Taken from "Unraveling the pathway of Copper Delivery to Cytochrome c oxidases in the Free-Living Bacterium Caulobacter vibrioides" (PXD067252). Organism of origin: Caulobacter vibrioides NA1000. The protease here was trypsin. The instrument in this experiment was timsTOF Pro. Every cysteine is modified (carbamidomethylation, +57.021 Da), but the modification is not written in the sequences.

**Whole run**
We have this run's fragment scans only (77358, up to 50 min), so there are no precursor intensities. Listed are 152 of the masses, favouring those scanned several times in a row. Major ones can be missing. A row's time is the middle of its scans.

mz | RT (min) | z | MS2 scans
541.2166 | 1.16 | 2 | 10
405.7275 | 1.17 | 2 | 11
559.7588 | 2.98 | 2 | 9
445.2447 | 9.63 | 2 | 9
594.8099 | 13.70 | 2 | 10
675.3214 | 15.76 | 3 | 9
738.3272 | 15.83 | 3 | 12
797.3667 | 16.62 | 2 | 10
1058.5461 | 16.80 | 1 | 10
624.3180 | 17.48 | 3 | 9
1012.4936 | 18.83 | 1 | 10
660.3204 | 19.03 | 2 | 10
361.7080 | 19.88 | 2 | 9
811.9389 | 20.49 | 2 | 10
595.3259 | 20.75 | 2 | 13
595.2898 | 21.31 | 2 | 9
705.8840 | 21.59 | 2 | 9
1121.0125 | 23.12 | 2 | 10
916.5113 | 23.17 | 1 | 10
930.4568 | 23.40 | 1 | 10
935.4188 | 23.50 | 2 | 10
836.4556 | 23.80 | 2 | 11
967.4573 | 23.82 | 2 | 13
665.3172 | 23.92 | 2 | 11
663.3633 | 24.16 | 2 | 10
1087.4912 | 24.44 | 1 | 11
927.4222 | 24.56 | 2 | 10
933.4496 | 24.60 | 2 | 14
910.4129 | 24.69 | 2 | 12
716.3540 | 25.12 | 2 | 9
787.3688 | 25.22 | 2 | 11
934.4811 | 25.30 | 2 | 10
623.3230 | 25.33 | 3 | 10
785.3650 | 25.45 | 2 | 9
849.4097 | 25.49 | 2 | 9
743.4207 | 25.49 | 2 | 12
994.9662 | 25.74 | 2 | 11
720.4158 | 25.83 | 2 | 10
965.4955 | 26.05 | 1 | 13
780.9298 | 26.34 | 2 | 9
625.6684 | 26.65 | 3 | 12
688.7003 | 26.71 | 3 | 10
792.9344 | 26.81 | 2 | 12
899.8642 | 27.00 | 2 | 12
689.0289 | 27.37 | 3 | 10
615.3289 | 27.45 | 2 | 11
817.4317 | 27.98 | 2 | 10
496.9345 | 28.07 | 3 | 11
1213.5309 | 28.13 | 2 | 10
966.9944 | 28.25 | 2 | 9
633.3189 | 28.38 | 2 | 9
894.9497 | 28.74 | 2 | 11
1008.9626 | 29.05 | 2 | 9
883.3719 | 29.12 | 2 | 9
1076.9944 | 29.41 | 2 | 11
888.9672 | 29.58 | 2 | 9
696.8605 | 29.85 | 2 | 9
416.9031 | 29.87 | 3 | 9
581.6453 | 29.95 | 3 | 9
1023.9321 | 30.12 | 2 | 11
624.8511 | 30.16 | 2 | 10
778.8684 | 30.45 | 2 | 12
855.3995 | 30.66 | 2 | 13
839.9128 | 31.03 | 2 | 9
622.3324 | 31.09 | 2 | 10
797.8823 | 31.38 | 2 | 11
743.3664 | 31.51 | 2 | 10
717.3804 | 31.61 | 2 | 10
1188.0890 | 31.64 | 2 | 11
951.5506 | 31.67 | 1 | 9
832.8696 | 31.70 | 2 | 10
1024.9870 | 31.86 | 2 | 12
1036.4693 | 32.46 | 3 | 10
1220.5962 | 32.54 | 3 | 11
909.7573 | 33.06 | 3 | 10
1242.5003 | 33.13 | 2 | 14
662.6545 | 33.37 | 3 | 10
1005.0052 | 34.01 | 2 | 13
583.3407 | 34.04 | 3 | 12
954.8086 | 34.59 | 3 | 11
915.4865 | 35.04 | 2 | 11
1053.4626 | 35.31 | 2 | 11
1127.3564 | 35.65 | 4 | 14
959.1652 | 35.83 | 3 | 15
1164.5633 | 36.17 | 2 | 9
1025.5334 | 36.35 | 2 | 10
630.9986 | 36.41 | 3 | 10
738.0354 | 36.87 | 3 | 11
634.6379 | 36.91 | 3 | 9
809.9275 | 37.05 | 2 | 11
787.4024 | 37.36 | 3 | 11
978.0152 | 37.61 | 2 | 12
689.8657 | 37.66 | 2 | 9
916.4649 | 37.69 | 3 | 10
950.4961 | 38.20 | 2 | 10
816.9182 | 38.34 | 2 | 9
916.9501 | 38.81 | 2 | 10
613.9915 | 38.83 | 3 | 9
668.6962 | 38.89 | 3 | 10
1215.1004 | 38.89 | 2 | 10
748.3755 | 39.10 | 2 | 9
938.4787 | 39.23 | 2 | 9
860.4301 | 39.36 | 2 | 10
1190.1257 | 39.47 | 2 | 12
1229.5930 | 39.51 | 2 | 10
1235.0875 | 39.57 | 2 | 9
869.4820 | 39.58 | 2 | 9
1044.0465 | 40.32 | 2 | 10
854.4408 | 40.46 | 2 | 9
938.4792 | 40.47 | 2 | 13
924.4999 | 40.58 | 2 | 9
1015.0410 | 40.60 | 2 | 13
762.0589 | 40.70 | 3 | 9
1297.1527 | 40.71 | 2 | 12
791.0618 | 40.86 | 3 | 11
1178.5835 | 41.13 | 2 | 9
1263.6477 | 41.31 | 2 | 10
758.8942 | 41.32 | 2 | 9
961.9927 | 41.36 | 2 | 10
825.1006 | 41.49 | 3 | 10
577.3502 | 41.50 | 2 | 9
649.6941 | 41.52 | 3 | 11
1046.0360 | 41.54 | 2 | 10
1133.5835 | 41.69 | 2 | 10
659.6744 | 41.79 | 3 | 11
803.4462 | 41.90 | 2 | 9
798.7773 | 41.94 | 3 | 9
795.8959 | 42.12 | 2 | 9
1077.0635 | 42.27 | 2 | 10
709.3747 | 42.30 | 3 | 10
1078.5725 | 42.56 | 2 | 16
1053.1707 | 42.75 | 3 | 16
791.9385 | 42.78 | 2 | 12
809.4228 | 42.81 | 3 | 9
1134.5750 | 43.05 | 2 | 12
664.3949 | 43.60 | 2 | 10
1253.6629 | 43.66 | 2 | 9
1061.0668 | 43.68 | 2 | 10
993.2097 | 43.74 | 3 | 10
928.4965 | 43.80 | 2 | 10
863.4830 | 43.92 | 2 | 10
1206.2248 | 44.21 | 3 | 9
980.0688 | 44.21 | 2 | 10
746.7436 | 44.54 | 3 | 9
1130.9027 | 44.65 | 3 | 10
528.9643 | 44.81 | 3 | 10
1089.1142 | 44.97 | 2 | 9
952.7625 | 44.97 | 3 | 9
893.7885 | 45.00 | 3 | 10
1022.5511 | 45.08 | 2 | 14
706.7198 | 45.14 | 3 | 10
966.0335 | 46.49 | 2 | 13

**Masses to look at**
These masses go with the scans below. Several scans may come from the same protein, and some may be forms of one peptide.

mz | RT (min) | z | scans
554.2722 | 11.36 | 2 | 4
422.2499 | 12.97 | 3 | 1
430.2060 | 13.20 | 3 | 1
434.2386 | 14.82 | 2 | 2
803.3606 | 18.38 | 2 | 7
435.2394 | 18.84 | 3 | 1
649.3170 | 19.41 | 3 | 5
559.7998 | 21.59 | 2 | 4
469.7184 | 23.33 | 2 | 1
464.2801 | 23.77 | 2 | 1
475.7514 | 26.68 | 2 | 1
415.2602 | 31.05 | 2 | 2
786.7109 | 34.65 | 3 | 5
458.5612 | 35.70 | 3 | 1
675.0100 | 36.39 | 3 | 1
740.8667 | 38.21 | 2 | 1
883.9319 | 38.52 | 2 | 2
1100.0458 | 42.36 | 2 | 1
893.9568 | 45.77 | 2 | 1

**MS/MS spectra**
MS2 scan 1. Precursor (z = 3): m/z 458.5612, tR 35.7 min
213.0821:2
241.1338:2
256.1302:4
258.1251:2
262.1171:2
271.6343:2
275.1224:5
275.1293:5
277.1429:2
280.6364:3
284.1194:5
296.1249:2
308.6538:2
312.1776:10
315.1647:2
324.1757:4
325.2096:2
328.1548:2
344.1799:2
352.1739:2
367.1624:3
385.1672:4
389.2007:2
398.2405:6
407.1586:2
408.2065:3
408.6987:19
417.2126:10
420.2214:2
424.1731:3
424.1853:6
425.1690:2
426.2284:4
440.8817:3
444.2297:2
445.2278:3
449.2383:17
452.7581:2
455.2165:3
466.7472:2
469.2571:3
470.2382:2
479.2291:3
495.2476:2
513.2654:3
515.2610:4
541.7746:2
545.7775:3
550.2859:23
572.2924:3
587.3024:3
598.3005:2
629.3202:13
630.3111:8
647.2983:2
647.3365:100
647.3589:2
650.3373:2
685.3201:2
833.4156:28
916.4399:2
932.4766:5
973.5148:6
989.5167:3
Interpretation: DPATGVWPTHHR, 0.99
Protein: Succinate--CoA ligase [ADP-forming] subunit beta (sucC, B8GYZ1)
Peaks accounted for: y2 312.1776, y3 449.2383, y4 550.2859, y5 647.3365, y5²⁺ 324.1757, y6 833.4156, y6²⁺ 417.2126, y7 932.4766, y7²⁺ 466.7472, y8 989.5167, y8²⁺ 495.2476, y9²⁺ 545.7775, y11³⁺ 420.2214, b3 284.1194, b4 385.1672, y5-H2O 629.3202, y5-NH3 630.3111, y5-H2O²⁺ 315.1647, y6-H2O²⁺ 408.2065, y6-NH3²⁺ 408.6987, y10-H2O²⁺ 572.2924, b4-H2O 367.1624, b5-H2O 424.1853, a3 256.1302, int HH 275.1224

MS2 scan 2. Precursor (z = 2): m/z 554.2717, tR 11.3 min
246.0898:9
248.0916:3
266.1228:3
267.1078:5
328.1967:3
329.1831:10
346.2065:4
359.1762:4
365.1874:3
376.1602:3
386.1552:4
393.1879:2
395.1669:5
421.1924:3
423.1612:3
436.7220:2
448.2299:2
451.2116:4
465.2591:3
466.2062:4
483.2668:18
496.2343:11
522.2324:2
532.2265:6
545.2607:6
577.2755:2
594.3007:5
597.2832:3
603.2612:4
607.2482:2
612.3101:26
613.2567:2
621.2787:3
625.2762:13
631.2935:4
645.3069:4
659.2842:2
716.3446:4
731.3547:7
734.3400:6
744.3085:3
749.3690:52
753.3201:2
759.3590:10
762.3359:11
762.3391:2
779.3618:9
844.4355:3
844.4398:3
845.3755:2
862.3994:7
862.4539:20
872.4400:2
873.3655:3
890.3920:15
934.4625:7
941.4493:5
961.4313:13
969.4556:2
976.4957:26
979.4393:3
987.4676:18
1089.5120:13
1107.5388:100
Interpretation: MNIHEHQAK, 0.99
Protein: Succinate--CoA ligase [ADP-forming] subunit beta (sucC, B8GYZ1)
Peaks accounted for: y3 346.2065, y4 483.2668, y5 612.3101, y6 749.3690, y7 862.4539, y8 976.4957, b2 246.0898, b3 359.1762, b4 496.2343, b5 625.2762, b6 762.3359, b7 890.3920, b8 961.4313, y3-H2O 328.1967, y3-NH3 329.1831, y4-H2O 465.2591, y5-H2O 594.3007, y6-H2O 731.3547, y7-H2O 844.4398, b7-NH3 873.3655, a5 597.2832, a6 734.3400, a7 862.3994, precursor 1107.5388, int HQ 266.1228, int HE 267.1078, int EHQ 395.1669, int EHQA 466.2062, int HEHQ 532.2265

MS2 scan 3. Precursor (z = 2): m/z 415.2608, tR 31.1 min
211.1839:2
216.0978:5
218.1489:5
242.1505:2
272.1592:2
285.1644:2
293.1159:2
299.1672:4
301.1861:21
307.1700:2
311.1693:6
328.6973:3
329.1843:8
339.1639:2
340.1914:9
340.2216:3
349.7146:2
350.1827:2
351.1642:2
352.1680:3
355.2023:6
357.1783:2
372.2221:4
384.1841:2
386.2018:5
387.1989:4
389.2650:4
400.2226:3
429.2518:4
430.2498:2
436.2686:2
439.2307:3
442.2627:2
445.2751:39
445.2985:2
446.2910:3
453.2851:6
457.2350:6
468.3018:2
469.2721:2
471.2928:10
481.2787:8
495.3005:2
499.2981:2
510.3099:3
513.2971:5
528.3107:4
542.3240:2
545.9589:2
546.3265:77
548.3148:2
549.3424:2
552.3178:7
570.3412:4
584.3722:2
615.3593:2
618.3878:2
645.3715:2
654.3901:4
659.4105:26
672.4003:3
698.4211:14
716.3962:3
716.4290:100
Interpretation: LGLTGGLAK, 0.99
Protein: Succinate--CoA ligase [ADP-forming] subunit beta (sucC, B8GYZ1)
Peaks accounted for: y2 218.1489, y5 445.2751, y6 546.3265, y7 659.4105, y8 716.4290, b5 442.2627, y6-H2O 528.3107, y8-H2O 698.4211, y8-H2O²⁺ 349.7146, b6-H2O 481.2787, int TGG 216.0978, int GLA 242.1505, int GLT 272.1592

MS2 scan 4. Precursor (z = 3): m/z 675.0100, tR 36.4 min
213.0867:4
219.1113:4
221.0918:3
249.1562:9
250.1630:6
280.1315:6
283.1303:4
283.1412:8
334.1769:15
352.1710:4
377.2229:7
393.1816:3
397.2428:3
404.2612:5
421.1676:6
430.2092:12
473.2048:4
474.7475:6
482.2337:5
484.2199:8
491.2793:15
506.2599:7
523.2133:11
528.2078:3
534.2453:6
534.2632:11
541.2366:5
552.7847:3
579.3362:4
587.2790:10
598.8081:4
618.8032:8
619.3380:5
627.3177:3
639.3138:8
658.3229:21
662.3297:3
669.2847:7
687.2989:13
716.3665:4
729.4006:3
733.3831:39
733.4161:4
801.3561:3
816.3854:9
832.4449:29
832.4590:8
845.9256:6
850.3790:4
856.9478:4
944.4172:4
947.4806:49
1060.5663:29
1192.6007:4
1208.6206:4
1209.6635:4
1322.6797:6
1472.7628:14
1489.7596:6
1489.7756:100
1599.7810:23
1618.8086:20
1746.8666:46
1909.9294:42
Interpretation: LYGAEPANFLDVGGGASKEK, 0.99
Protein: Succinate--CoA ligase [ADP-forming] subunit beta (sucC, B8GYZ1)
Peaks accounted for: y4 491.2793, y6 619.3380, y8 733.3831, y9 832.4590, y10 947.4806, y11 1060.5663, y15 1489.7596, y16 1618.8086, y18 1746.8666, y19 1909.9294, b3 334.1769, b5 534.2632, b8 816.3854, y8-NH3 716.3665, a2 249.1562, a5 506.2599, int YG 221.0918, int PAN 283.1412, int PANF 430.2092, int PANFLD 658.3229

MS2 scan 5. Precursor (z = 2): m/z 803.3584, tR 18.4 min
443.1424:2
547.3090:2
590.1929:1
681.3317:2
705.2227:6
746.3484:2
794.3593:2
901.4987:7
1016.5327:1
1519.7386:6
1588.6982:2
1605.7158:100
Interpretation: DESEEDPKEIEASK, 0.90
Protein: Succinate--CoA ligase [ADP-forming] subunit beta (sucC, B8GYZ1)
Peaks accounted for: y5 547.3090, y8 901.4987, y9 1016.5327, y12²⁺ 681.3317, b5 590.1929, b6 705.2227, b4-H2O 443.1424, precursor-H2O²⁺ 794.3593, precursor 1605.7158

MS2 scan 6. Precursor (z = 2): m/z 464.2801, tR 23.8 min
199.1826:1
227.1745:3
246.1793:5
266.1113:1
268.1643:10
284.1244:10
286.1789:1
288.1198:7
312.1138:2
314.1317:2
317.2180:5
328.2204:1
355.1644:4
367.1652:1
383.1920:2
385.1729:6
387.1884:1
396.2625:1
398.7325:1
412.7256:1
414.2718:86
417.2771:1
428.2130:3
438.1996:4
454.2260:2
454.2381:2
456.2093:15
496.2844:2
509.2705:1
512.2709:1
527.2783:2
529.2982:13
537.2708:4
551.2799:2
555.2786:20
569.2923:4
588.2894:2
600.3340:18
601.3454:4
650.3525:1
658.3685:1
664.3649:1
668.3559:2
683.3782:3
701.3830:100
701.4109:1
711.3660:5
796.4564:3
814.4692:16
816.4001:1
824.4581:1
Interpretation: IITADPAVK, 0.99
Protein: Succinate--CoA ligase [ADP-forming] subunit beta (sucC, B8GYZ1)
Peaks accounted for: y2 246.1793, y3 317.2180, y4 414.2718, y5 529.2982, y6 600.3340, y7 701.3830, y8 814.4692, b2 227.1745, b3 328.2204, y4-H2O 396.2625, y5-NH3 512.2709, y7-H2O 683.3782, y8-H2O 796.4564, y8-H2O²⁺ 398.7325, b5-H2O 496.2844, b7-H2O 664.3649, a2 199.1826, int PAV 268.1643, int ADP 284.1244, int TAD 288.1198, int DPAV 383.1920, int TADP 385.1729

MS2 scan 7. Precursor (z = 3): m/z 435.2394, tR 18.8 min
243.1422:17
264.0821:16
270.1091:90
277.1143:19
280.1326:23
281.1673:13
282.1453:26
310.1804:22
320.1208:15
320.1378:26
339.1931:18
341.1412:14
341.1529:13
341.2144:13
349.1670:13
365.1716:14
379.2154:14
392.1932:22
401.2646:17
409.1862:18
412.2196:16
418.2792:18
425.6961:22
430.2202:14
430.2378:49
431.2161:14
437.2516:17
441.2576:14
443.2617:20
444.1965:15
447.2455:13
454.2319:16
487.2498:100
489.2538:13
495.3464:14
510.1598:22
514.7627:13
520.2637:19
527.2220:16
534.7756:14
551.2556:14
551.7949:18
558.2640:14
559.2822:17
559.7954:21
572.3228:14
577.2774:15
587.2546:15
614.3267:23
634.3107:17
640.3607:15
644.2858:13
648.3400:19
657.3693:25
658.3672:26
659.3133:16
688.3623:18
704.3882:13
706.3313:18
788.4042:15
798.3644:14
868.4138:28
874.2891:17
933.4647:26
Interpretation: GKGKFEGLGPDAK, 0.99
Protein: Succinate--CoA ligase [ADP-forming] subunit beta (sucC, B8GYZ1)
Peaks accounted for: y4 430.2378, y5 487.2498, y7 657.3693, y9 933.4647, y11²⁺ 559.7954, b3 243.1422, y4-H2O 412.2196, b11-H2O²⁺ 534.7756, int GPD 270.1091

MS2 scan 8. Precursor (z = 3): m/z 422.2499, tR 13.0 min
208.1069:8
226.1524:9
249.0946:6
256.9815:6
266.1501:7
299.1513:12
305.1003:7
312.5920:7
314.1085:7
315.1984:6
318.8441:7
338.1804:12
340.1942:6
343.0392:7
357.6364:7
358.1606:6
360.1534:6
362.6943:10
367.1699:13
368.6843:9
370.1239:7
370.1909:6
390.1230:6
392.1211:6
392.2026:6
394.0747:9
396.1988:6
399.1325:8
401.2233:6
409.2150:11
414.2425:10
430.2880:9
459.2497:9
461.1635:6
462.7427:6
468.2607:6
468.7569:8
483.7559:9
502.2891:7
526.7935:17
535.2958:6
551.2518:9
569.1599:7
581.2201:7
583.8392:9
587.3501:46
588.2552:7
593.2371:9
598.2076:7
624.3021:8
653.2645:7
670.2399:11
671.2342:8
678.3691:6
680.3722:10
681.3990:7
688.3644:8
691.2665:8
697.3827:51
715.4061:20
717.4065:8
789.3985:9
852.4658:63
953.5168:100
Interpretation: VLVTHQTGPKGK, 0.90
Protein: Succinate--CoA ligase [ADP-forming] subunit beta (sucC, B8GYZ1)
Peaks accounted for: y6 587.3501, y7 715.4061, y8 852.4658, y9 953.5168, y10²⁺ 526.7935, y3-NH3 315.1984, y9-H2O²⁺ 468.2607, int VTH 338.1804, int GPKG 340.1942, int THQ 367.1699

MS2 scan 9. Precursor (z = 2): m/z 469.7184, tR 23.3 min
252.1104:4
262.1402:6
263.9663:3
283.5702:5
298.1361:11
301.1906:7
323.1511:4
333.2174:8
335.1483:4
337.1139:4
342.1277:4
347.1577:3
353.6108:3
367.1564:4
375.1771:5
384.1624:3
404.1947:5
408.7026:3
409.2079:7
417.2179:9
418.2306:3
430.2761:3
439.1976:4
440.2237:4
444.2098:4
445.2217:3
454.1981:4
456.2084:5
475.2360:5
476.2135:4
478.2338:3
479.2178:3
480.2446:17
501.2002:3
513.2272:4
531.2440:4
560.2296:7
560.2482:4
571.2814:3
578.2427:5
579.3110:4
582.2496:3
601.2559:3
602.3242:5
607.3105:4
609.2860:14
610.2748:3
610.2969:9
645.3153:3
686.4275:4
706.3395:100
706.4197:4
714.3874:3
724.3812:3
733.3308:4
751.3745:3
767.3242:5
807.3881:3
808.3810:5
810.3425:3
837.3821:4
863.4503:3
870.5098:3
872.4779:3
Interpretation: MTPEAFDK, 0.99
Protein: Conserved hypothetical cytosolic protein (CCNA_01045, A0A0H3C5C5)
Peaks accounted for: y2 262.1402, y3 409.2079, y4 480.2446, y5 609.2860, y6 706.3395, y7 807.3881, y7²⁺ 404.1947

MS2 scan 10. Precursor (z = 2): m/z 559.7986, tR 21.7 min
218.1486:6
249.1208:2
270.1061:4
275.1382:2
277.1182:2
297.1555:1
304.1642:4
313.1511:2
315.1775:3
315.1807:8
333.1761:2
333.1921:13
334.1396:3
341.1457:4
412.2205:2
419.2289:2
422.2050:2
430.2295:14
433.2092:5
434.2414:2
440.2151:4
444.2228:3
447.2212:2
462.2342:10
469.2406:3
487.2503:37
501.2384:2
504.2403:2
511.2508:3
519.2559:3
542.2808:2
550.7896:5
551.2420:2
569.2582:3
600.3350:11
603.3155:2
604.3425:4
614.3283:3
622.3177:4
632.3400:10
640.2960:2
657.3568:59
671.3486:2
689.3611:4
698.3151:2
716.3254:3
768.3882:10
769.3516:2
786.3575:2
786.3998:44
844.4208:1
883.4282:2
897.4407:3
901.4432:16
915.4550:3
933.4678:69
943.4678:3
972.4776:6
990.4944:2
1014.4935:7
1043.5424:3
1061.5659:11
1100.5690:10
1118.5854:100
Against scan 7, this peptide measures about 185.11 Da lighter. Shared peaks include that scan's y4, y5, y7 and y9.
Interpretation: GKFEGLGPDAK, 0.99
Protein: Succinate--CoA ligase [ADP-forming] subunit beta (sucC, B8GYZ1)
Peaks accounted for: y2 218.1486, y3 333.1761, y4 430.2295, y5 487.2503, y6 600.3350, y7 657.3568, y9 933.4678, y10 1061.5659, b3 333.1921, b4 462.2342, b5 519.2559, b6 632.3400, b7 689.3611, b9 901.4432, b10 972.4776, y4-H2O 412.2205, y5-H2O 469.2406, y8-H2O 768.3882, y9-H2O 915.4550, y10-H2O 1043.5424, b3-H2O 315.1807, b4-H2O 444.2228, b6-H2O 614.3283, b7-H2O 671.3486, b9-H2O 883.4282, a4 434.2414, a6 604.3425, precursor-H2O²⁺ 550.7896, precursor 1118.5854, int FE-CO 249.1208, int GPD 270.1061, int FE 277.1182, int FEG 334.1396, int GPDA 341.1457, int FEGL 447.2212

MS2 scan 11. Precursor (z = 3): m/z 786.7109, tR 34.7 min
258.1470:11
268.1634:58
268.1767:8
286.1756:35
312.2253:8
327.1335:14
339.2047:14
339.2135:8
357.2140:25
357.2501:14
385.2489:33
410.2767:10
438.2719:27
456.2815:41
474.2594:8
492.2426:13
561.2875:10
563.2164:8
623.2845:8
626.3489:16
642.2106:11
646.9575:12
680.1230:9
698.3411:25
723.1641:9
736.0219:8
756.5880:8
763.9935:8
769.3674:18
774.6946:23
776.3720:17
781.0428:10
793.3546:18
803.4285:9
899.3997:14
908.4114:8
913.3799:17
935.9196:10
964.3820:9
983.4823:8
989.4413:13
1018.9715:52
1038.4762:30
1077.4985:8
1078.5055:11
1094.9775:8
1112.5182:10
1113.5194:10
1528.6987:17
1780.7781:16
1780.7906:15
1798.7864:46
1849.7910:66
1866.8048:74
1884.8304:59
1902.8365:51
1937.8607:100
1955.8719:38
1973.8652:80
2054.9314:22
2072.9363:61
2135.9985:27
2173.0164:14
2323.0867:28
Interpretation: VSVVASTEGGMDIEDVAHSTPEK, 0.99
Protein: Succinate--CoA ligase [ADP-forming] subunit beta (sucC, B8GYZ1)
Peaks accounted for: y4 474.2594, y5 561.2875, y6 698.3411, y9 983.4823, y9²⁺ 492.2426, y10 1112.5182, y14 1528.6987, y15²⁺ 793.3546, y17²⁺ 908.4114, y18 1902.8365, y19 1973.8652, y20 2072.9363, b3 286.1756, b4 385.2489, b5 456.2815, b19 1884.8304, y2-H2O 258.1470, y17-NH3 1798.7864, y17-H2O²⁺ 899.3997, y19-H2O 1955.8719, y20-H2O 2054.9314, y21-H2O²⁺ 1077.4985, b3-H2O 268.1634, b5-H2O 438.2719, b7-H2O 626.3489, a4 357.2501, precursor-NH3³⁺ 781.0428, int SVVA 357.2140, y10 M+1 1113.5194

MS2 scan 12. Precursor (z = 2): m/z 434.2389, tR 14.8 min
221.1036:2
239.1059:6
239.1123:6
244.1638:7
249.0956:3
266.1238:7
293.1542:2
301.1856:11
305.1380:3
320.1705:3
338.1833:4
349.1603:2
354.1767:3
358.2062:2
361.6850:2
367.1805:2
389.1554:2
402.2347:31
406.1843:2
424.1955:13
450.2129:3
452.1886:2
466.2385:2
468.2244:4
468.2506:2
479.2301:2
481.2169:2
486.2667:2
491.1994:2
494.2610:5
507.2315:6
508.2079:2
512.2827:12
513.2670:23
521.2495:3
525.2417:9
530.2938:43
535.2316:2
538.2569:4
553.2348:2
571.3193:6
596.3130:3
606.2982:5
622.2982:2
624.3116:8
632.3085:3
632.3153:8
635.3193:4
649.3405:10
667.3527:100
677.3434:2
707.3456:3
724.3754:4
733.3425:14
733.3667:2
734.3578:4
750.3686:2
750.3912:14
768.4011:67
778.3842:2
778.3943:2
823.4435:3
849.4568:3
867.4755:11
Interpretation: VTHQTGPK, 0.99
Protein: Succinate--CoA ligase [ADP-forming] subunit beta (sucC, B8GYZ1)
Peaks accounted for: y2 244.1638, y3 301.1856, y4 402.2347, y5 530.2938, y6 667.3527, y7 768.4011, b3 338.1833, b4 466.2385, b6 624.3116, y5-H2O 512.2827, y5-NH3 513.2670, y6-H2O 649.3405, y7-H2O 750.3912, b3-H2O 320.1705, b6-H2O 606.2982, a6 596.3130, int TH-H2O 221.1036, int TH 239.1123, int HQ 266.1238, int HQTG 424.1955

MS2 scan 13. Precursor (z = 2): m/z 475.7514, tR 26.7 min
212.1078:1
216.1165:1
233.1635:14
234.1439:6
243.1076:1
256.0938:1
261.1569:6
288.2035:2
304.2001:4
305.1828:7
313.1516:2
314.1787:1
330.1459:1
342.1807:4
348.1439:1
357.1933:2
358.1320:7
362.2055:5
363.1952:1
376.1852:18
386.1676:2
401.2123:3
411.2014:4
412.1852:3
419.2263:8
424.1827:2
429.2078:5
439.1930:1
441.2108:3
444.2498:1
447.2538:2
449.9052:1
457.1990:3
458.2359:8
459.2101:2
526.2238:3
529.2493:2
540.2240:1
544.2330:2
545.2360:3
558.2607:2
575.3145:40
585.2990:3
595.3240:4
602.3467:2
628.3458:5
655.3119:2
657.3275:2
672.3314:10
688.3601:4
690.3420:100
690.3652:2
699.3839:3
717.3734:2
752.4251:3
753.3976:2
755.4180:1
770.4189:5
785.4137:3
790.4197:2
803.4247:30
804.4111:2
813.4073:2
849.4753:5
Interpretation: FLDVGGGASK, 0.99
Protein: Succinate--CoA ligase [ADP-forming] subunit beta (sucC, B8GYZ1)
Peaks accounted for: y2 234.1439, y3 305.1828, y4 362.2055, y5 419.2263, y7 575.3145, y8 690.3420, y9 803.4247, b2 261.1569, b3 376.1852, y5-H2O 401.2123, y6-H2O 458.2359, y8-H2O 672.3314, y9-H2O 785.4137, a2 233.1635, int GGGA 243.1076

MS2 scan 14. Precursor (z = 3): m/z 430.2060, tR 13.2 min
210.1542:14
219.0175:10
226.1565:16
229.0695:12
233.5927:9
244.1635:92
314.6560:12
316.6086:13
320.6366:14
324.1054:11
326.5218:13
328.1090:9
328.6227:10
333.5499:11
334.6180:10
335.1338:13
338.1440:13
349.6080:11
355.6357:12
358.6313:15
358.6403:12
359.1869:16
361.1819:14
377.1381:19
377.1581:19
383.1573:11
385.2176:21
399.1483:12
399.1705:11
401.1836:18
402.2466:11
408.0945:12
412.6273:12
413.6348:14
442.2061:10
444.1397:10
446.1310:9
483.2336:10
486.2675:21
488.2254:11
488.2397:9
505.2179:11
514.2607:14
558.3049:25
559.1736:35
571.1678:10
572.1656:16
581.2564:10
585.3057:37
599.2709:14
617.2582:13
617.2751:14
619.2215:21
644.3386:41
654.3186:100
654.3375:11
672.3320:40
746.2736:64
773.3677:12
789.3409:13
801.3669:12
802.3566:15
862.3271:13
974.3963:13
Interpretation: ALRDESEEDPK, 0.99
Protein: Succinate--CoA ligase [ADP-forming] subunit beta (sucC, B8GYZ1)
Peaks accounted for: y2 244.1635, y3 359.1869, y4 488.2397, y5 617.2751, b5 585.3057, b6 672.3320, b7 801.3669, b7²⁺ 401.1836, y5-H2O 599.2709, b6-H2O 654.3186, int LRD 385.2176, int LRDE 514.2607

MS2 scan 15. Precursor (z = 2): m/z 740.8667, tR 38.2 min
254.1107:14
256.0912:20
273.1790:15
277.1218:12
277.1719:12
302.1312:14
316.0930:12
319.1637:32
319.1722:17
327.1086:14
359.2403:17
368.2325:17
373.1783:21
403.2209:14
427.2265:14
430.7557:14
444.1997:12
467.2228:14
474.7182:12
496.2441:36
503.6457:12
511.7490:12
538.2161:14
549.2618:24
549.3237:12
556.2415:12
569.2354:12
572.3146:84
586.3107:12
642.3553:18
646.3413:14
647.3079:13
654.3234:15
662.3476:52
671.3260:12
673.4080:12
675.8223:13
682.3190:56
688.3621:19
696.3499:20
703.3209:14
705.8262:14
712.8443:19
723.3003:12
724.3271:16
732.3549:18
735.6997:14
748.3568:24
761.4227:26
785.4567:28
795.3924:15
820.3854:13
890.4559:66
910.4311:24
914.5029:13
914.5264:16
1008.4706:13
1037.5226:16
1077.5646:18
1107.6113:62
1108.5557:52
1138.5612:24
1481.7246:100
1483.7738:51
Interpretation: ASDVAFEVLTESGR, 0.99
Protein: Conserved hypothetical cytosolic protein (CCNA_01045, A0A0H3C5C5)
Peaks accounted for: y3 319.1722, y5 549.2618, y6 662.3476, y7 761.4227, y8 890.4559, y9 1037.5226, y10 1108.5557, y13-H2O²⁺ 696.3499, b3-H2O 256.0912, precursor-NH3²⁺ 732.3549

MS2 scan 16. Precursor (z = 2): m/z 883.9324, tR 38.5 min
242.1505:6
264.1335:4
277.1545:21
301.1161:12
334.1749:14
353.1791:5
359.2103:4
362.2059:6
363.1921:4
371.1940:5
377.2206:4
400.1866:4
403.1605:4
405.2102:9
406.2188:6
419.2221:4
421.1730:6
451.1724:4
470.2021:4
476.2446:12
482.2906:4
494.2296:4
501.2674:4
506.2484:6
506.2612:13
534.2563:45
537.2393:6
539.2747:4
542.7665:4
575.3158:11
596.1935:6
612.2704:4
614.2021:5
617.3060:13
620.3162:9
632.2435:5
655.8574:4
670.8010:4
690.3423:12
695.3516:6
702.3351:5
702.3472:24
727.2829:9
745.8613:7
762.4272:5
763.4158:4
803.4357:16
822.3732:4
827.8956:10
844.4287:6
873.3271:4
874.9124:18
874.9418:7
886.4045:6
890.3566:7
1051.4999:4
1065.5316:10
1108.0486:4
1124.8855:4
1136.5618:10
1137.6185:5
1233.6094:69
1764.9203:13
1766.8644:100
Relative to scan 4, this peptide measures about 256.16 Da lighter. The peaks in common include scan 4's b3 and b5. Moved by the same mass: scan 4's y15 to 1233.6094 (y13 here).
Interpretation: LYGAEPAN[+0.9840]FLDVGGGASK, 0.95
Protein: Succinate--CoA ligase [ADP-forming] subunit beta (sucC, B8GYZ1)
Peaks accounted for: y4 362.2059, y5 419.2221, y6 476.2446, y7 575.3158, y8 690.3423, y9 803.4357, y11 1065.5316, y12 1136.5618, y13 1233.6094, y13²⁺ 617.3060, y16²⁺ 745.8613, b2 277.1545, b3 334.1749, b4 405.2102, b5 534.2563, b7 702.3472, a4 377.2206, a5 506.2612, precursor-H2O²⁺ 874.9418, precursor 1766.8644, int YGAE 421.1730

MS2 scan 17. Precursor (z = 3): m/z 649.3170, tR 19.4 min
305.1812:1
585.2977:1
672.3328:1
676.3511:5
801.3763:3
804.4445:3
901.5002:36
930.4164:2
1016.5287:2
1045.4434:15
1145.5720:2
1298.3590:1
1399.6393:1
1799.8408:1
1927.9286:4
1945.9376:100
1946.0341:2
Against scan 5, this peptide measures about 340.23 Da heavier. Shared peaks include scan 5's y8 and y9. Shifted by that mass: scan 5's b5 to 930.4164 (b8 here), b6 to 1045.4434 (b9 here).
Interpretation: ALRDESEEDPKEIEASK, 0.99
Protein: Succinate--CoA ligase [ADP-forming] subunit beta (sucC, B8GYZ1)
Peaks accounted for: y3 305.1812, y6 676.3511, y7 804.4445, y8 901.5002, y9 1016.5287, y10 1145.5720, b5 585.2977, b6 672.3328, b7 801.3763, b8 930.4164, b9 1045.4434, b12 1399.6393, b16 1799.8408, precursor 1945.9376

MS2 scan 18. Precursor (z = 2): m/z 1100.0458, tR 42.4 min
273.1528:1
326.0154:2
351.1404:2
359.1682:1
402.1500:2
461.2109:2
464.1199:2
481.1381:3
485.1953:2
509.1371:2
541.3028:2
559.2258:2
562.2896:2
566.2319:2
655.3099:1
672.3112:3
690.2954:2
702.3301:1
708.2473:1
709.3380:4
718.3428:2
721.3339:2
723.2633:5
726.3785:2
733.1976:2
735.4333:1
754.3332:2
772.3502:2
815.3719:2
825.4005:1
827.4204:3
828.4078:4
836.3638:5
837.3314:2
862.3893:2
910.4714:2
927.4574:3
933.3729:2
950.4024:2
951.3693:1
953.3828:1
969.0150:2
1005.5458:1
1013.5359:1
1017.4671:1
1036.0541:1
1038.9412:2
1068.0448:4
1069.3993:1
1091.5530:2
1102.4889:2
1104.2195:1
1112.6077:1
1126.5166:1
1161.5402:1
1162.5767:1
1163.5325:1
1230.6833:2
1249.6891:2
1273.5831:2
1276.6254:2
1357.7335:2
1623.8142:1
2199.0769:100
Interpretation: DM[+15.9949]AM[+15.9949]LEINPLIVTADDHLR, 0.90
Protein: Succinate--CoA ligase [ADP-forming] subunit beta (sucC, B8GYZ1)
Peaks accounted for: y5 655.3099, y11 1249.6891, y17²⁺ 969.0150, b4 481.1381, b6 723.2633, b7 836.3638, b8 950.4024, y6-NH3 709.3380, b7-CH4SO 772.3502, b8-NH3 933.3729, precursor-CH4SO²⁺ 1068.0448, precursor 2199.0769

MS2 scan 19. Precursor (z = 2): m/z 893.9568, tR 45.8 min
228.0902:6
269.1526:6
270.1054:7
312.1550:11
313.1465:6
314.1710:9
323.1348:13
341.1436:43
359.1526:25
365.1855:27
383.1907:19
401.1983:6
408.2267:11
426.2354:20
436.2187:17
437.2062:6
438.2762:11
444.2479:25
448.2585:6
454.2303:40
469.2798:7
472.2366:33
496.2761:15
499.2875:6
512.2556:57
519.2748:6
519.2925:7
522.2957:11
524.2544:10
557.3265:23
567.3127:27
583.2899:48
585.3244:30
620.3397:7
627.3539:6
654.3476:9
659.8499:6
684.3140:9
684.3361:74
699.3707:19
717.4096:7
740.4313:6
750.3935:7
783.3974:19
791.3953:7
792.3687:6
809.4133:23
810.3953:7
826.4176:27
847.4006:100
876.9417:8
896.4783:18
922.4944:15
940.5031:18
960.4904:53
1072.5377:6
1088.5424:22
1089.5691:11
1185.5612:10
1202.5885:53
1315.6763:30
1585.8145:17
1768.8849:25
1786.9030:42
Interpretation: EAASLLNQLYTAFM[+15.9949]AK, 0.98
Protein: Succinate--CoA ligase [ADP-forming] subunit beta (sucC, B8GYZ1)
Peaks accounted for: y3 365.1855, y4 512.2556, y5 583.2899, y6 684.3361, y7 847.4006, y8 960.4904, y9 1088.5424, y10 1202.5885, y11 1315.6763, b4 359.1526, b5 472.2366, b6 585.3244, b7 699.3707, b9 940.5031, y4-CH4SO 448.2585, y5-CH4SO 519.2925, y6-CH4SO 620.3397, y7-CH4SO 783.3974, y10-NH3 1185.5612, b4-H2O 341.1436, b5-H2O 454.2303, b6-H2O 567.3127, b8-H2O 809.4133, b8-NH3 810.3953, b9-H2O 922.4944, a5 444.2479, a6 557.3265, precursor 1786.9030, int LLNQ 469.2798

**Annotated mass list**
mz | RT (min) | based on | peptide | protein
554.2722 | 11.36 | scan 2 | MNIHEHQAK | sucC
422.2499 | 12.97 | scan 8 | VLVTHQTGPKGK | sucC
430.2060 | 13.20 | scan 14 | ALRDESEEDPK | sucC
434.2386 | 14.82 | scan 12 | VTHQTGPK | sucC
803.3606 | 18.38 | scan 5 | DESEEDPKEIEASK | sucC
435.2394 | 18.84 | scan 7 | GKGKFEGLGPDAK | sucC
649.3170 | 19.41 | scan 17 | ALRDESEEDPKEIEASK | sucC
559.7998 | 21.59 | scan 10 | GKFEGLGPDAK | sucC
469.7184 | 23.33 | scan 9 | MTPEAFDK | Conserved hypothetical cytosolic protein (A0A0H3C5C5)
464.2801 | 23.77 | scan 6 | IITADPAVK | sucC
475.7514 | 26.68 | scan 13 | FLDVGGGASK | sucC
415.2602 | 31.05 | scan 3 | LGLTGGLAK | sucC
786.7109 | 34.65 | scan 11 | VSVVASTEGGMDIEDVAHSTPEK | sucC
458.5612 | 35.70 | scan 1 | DPATGVWPTHHR | sucC
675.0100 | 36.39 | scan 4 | LYGAEPANFLDVGGGASKEK | sucC
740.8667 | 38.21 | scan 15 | ASDVAFEVLTESGR | Conserved hypothetical cytosolic protein (A0A0H3C5C5)
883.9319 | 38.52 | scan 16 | LYGAEPAN[+0.9840]FLDVGGGASK | sucC
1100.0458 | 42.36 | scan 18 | DM[+15.9949]AM[+15.9949]LEINPLIVTADDHLR | sucC
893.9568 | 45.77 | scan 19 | EAASLLNQLYTAFM[+15.9949]AK | sucC

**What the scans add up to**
- Scans 1, 2, 3, 4, 5, 6, 7, 8, 10, 11, 12, 13, 14, 16, 17, 18 and 19: 17 peptides of Succinate--CoA ligase [ADP-forming] subunit beta (sucC, B8GYZ1). These scans cover residues 1-9, 55-67, 90-101, 131-153, 160-171, 177-220, 241-257, 288-307 and 314-322 of its 399 residues.
- Scans 9 and 15: 2 peptides of Conserved hypothetical cytosolic protein (CCNA_01045, A0A0H3C5C5). These scans cover residues 1-8 and 49-62 of its 114 residues.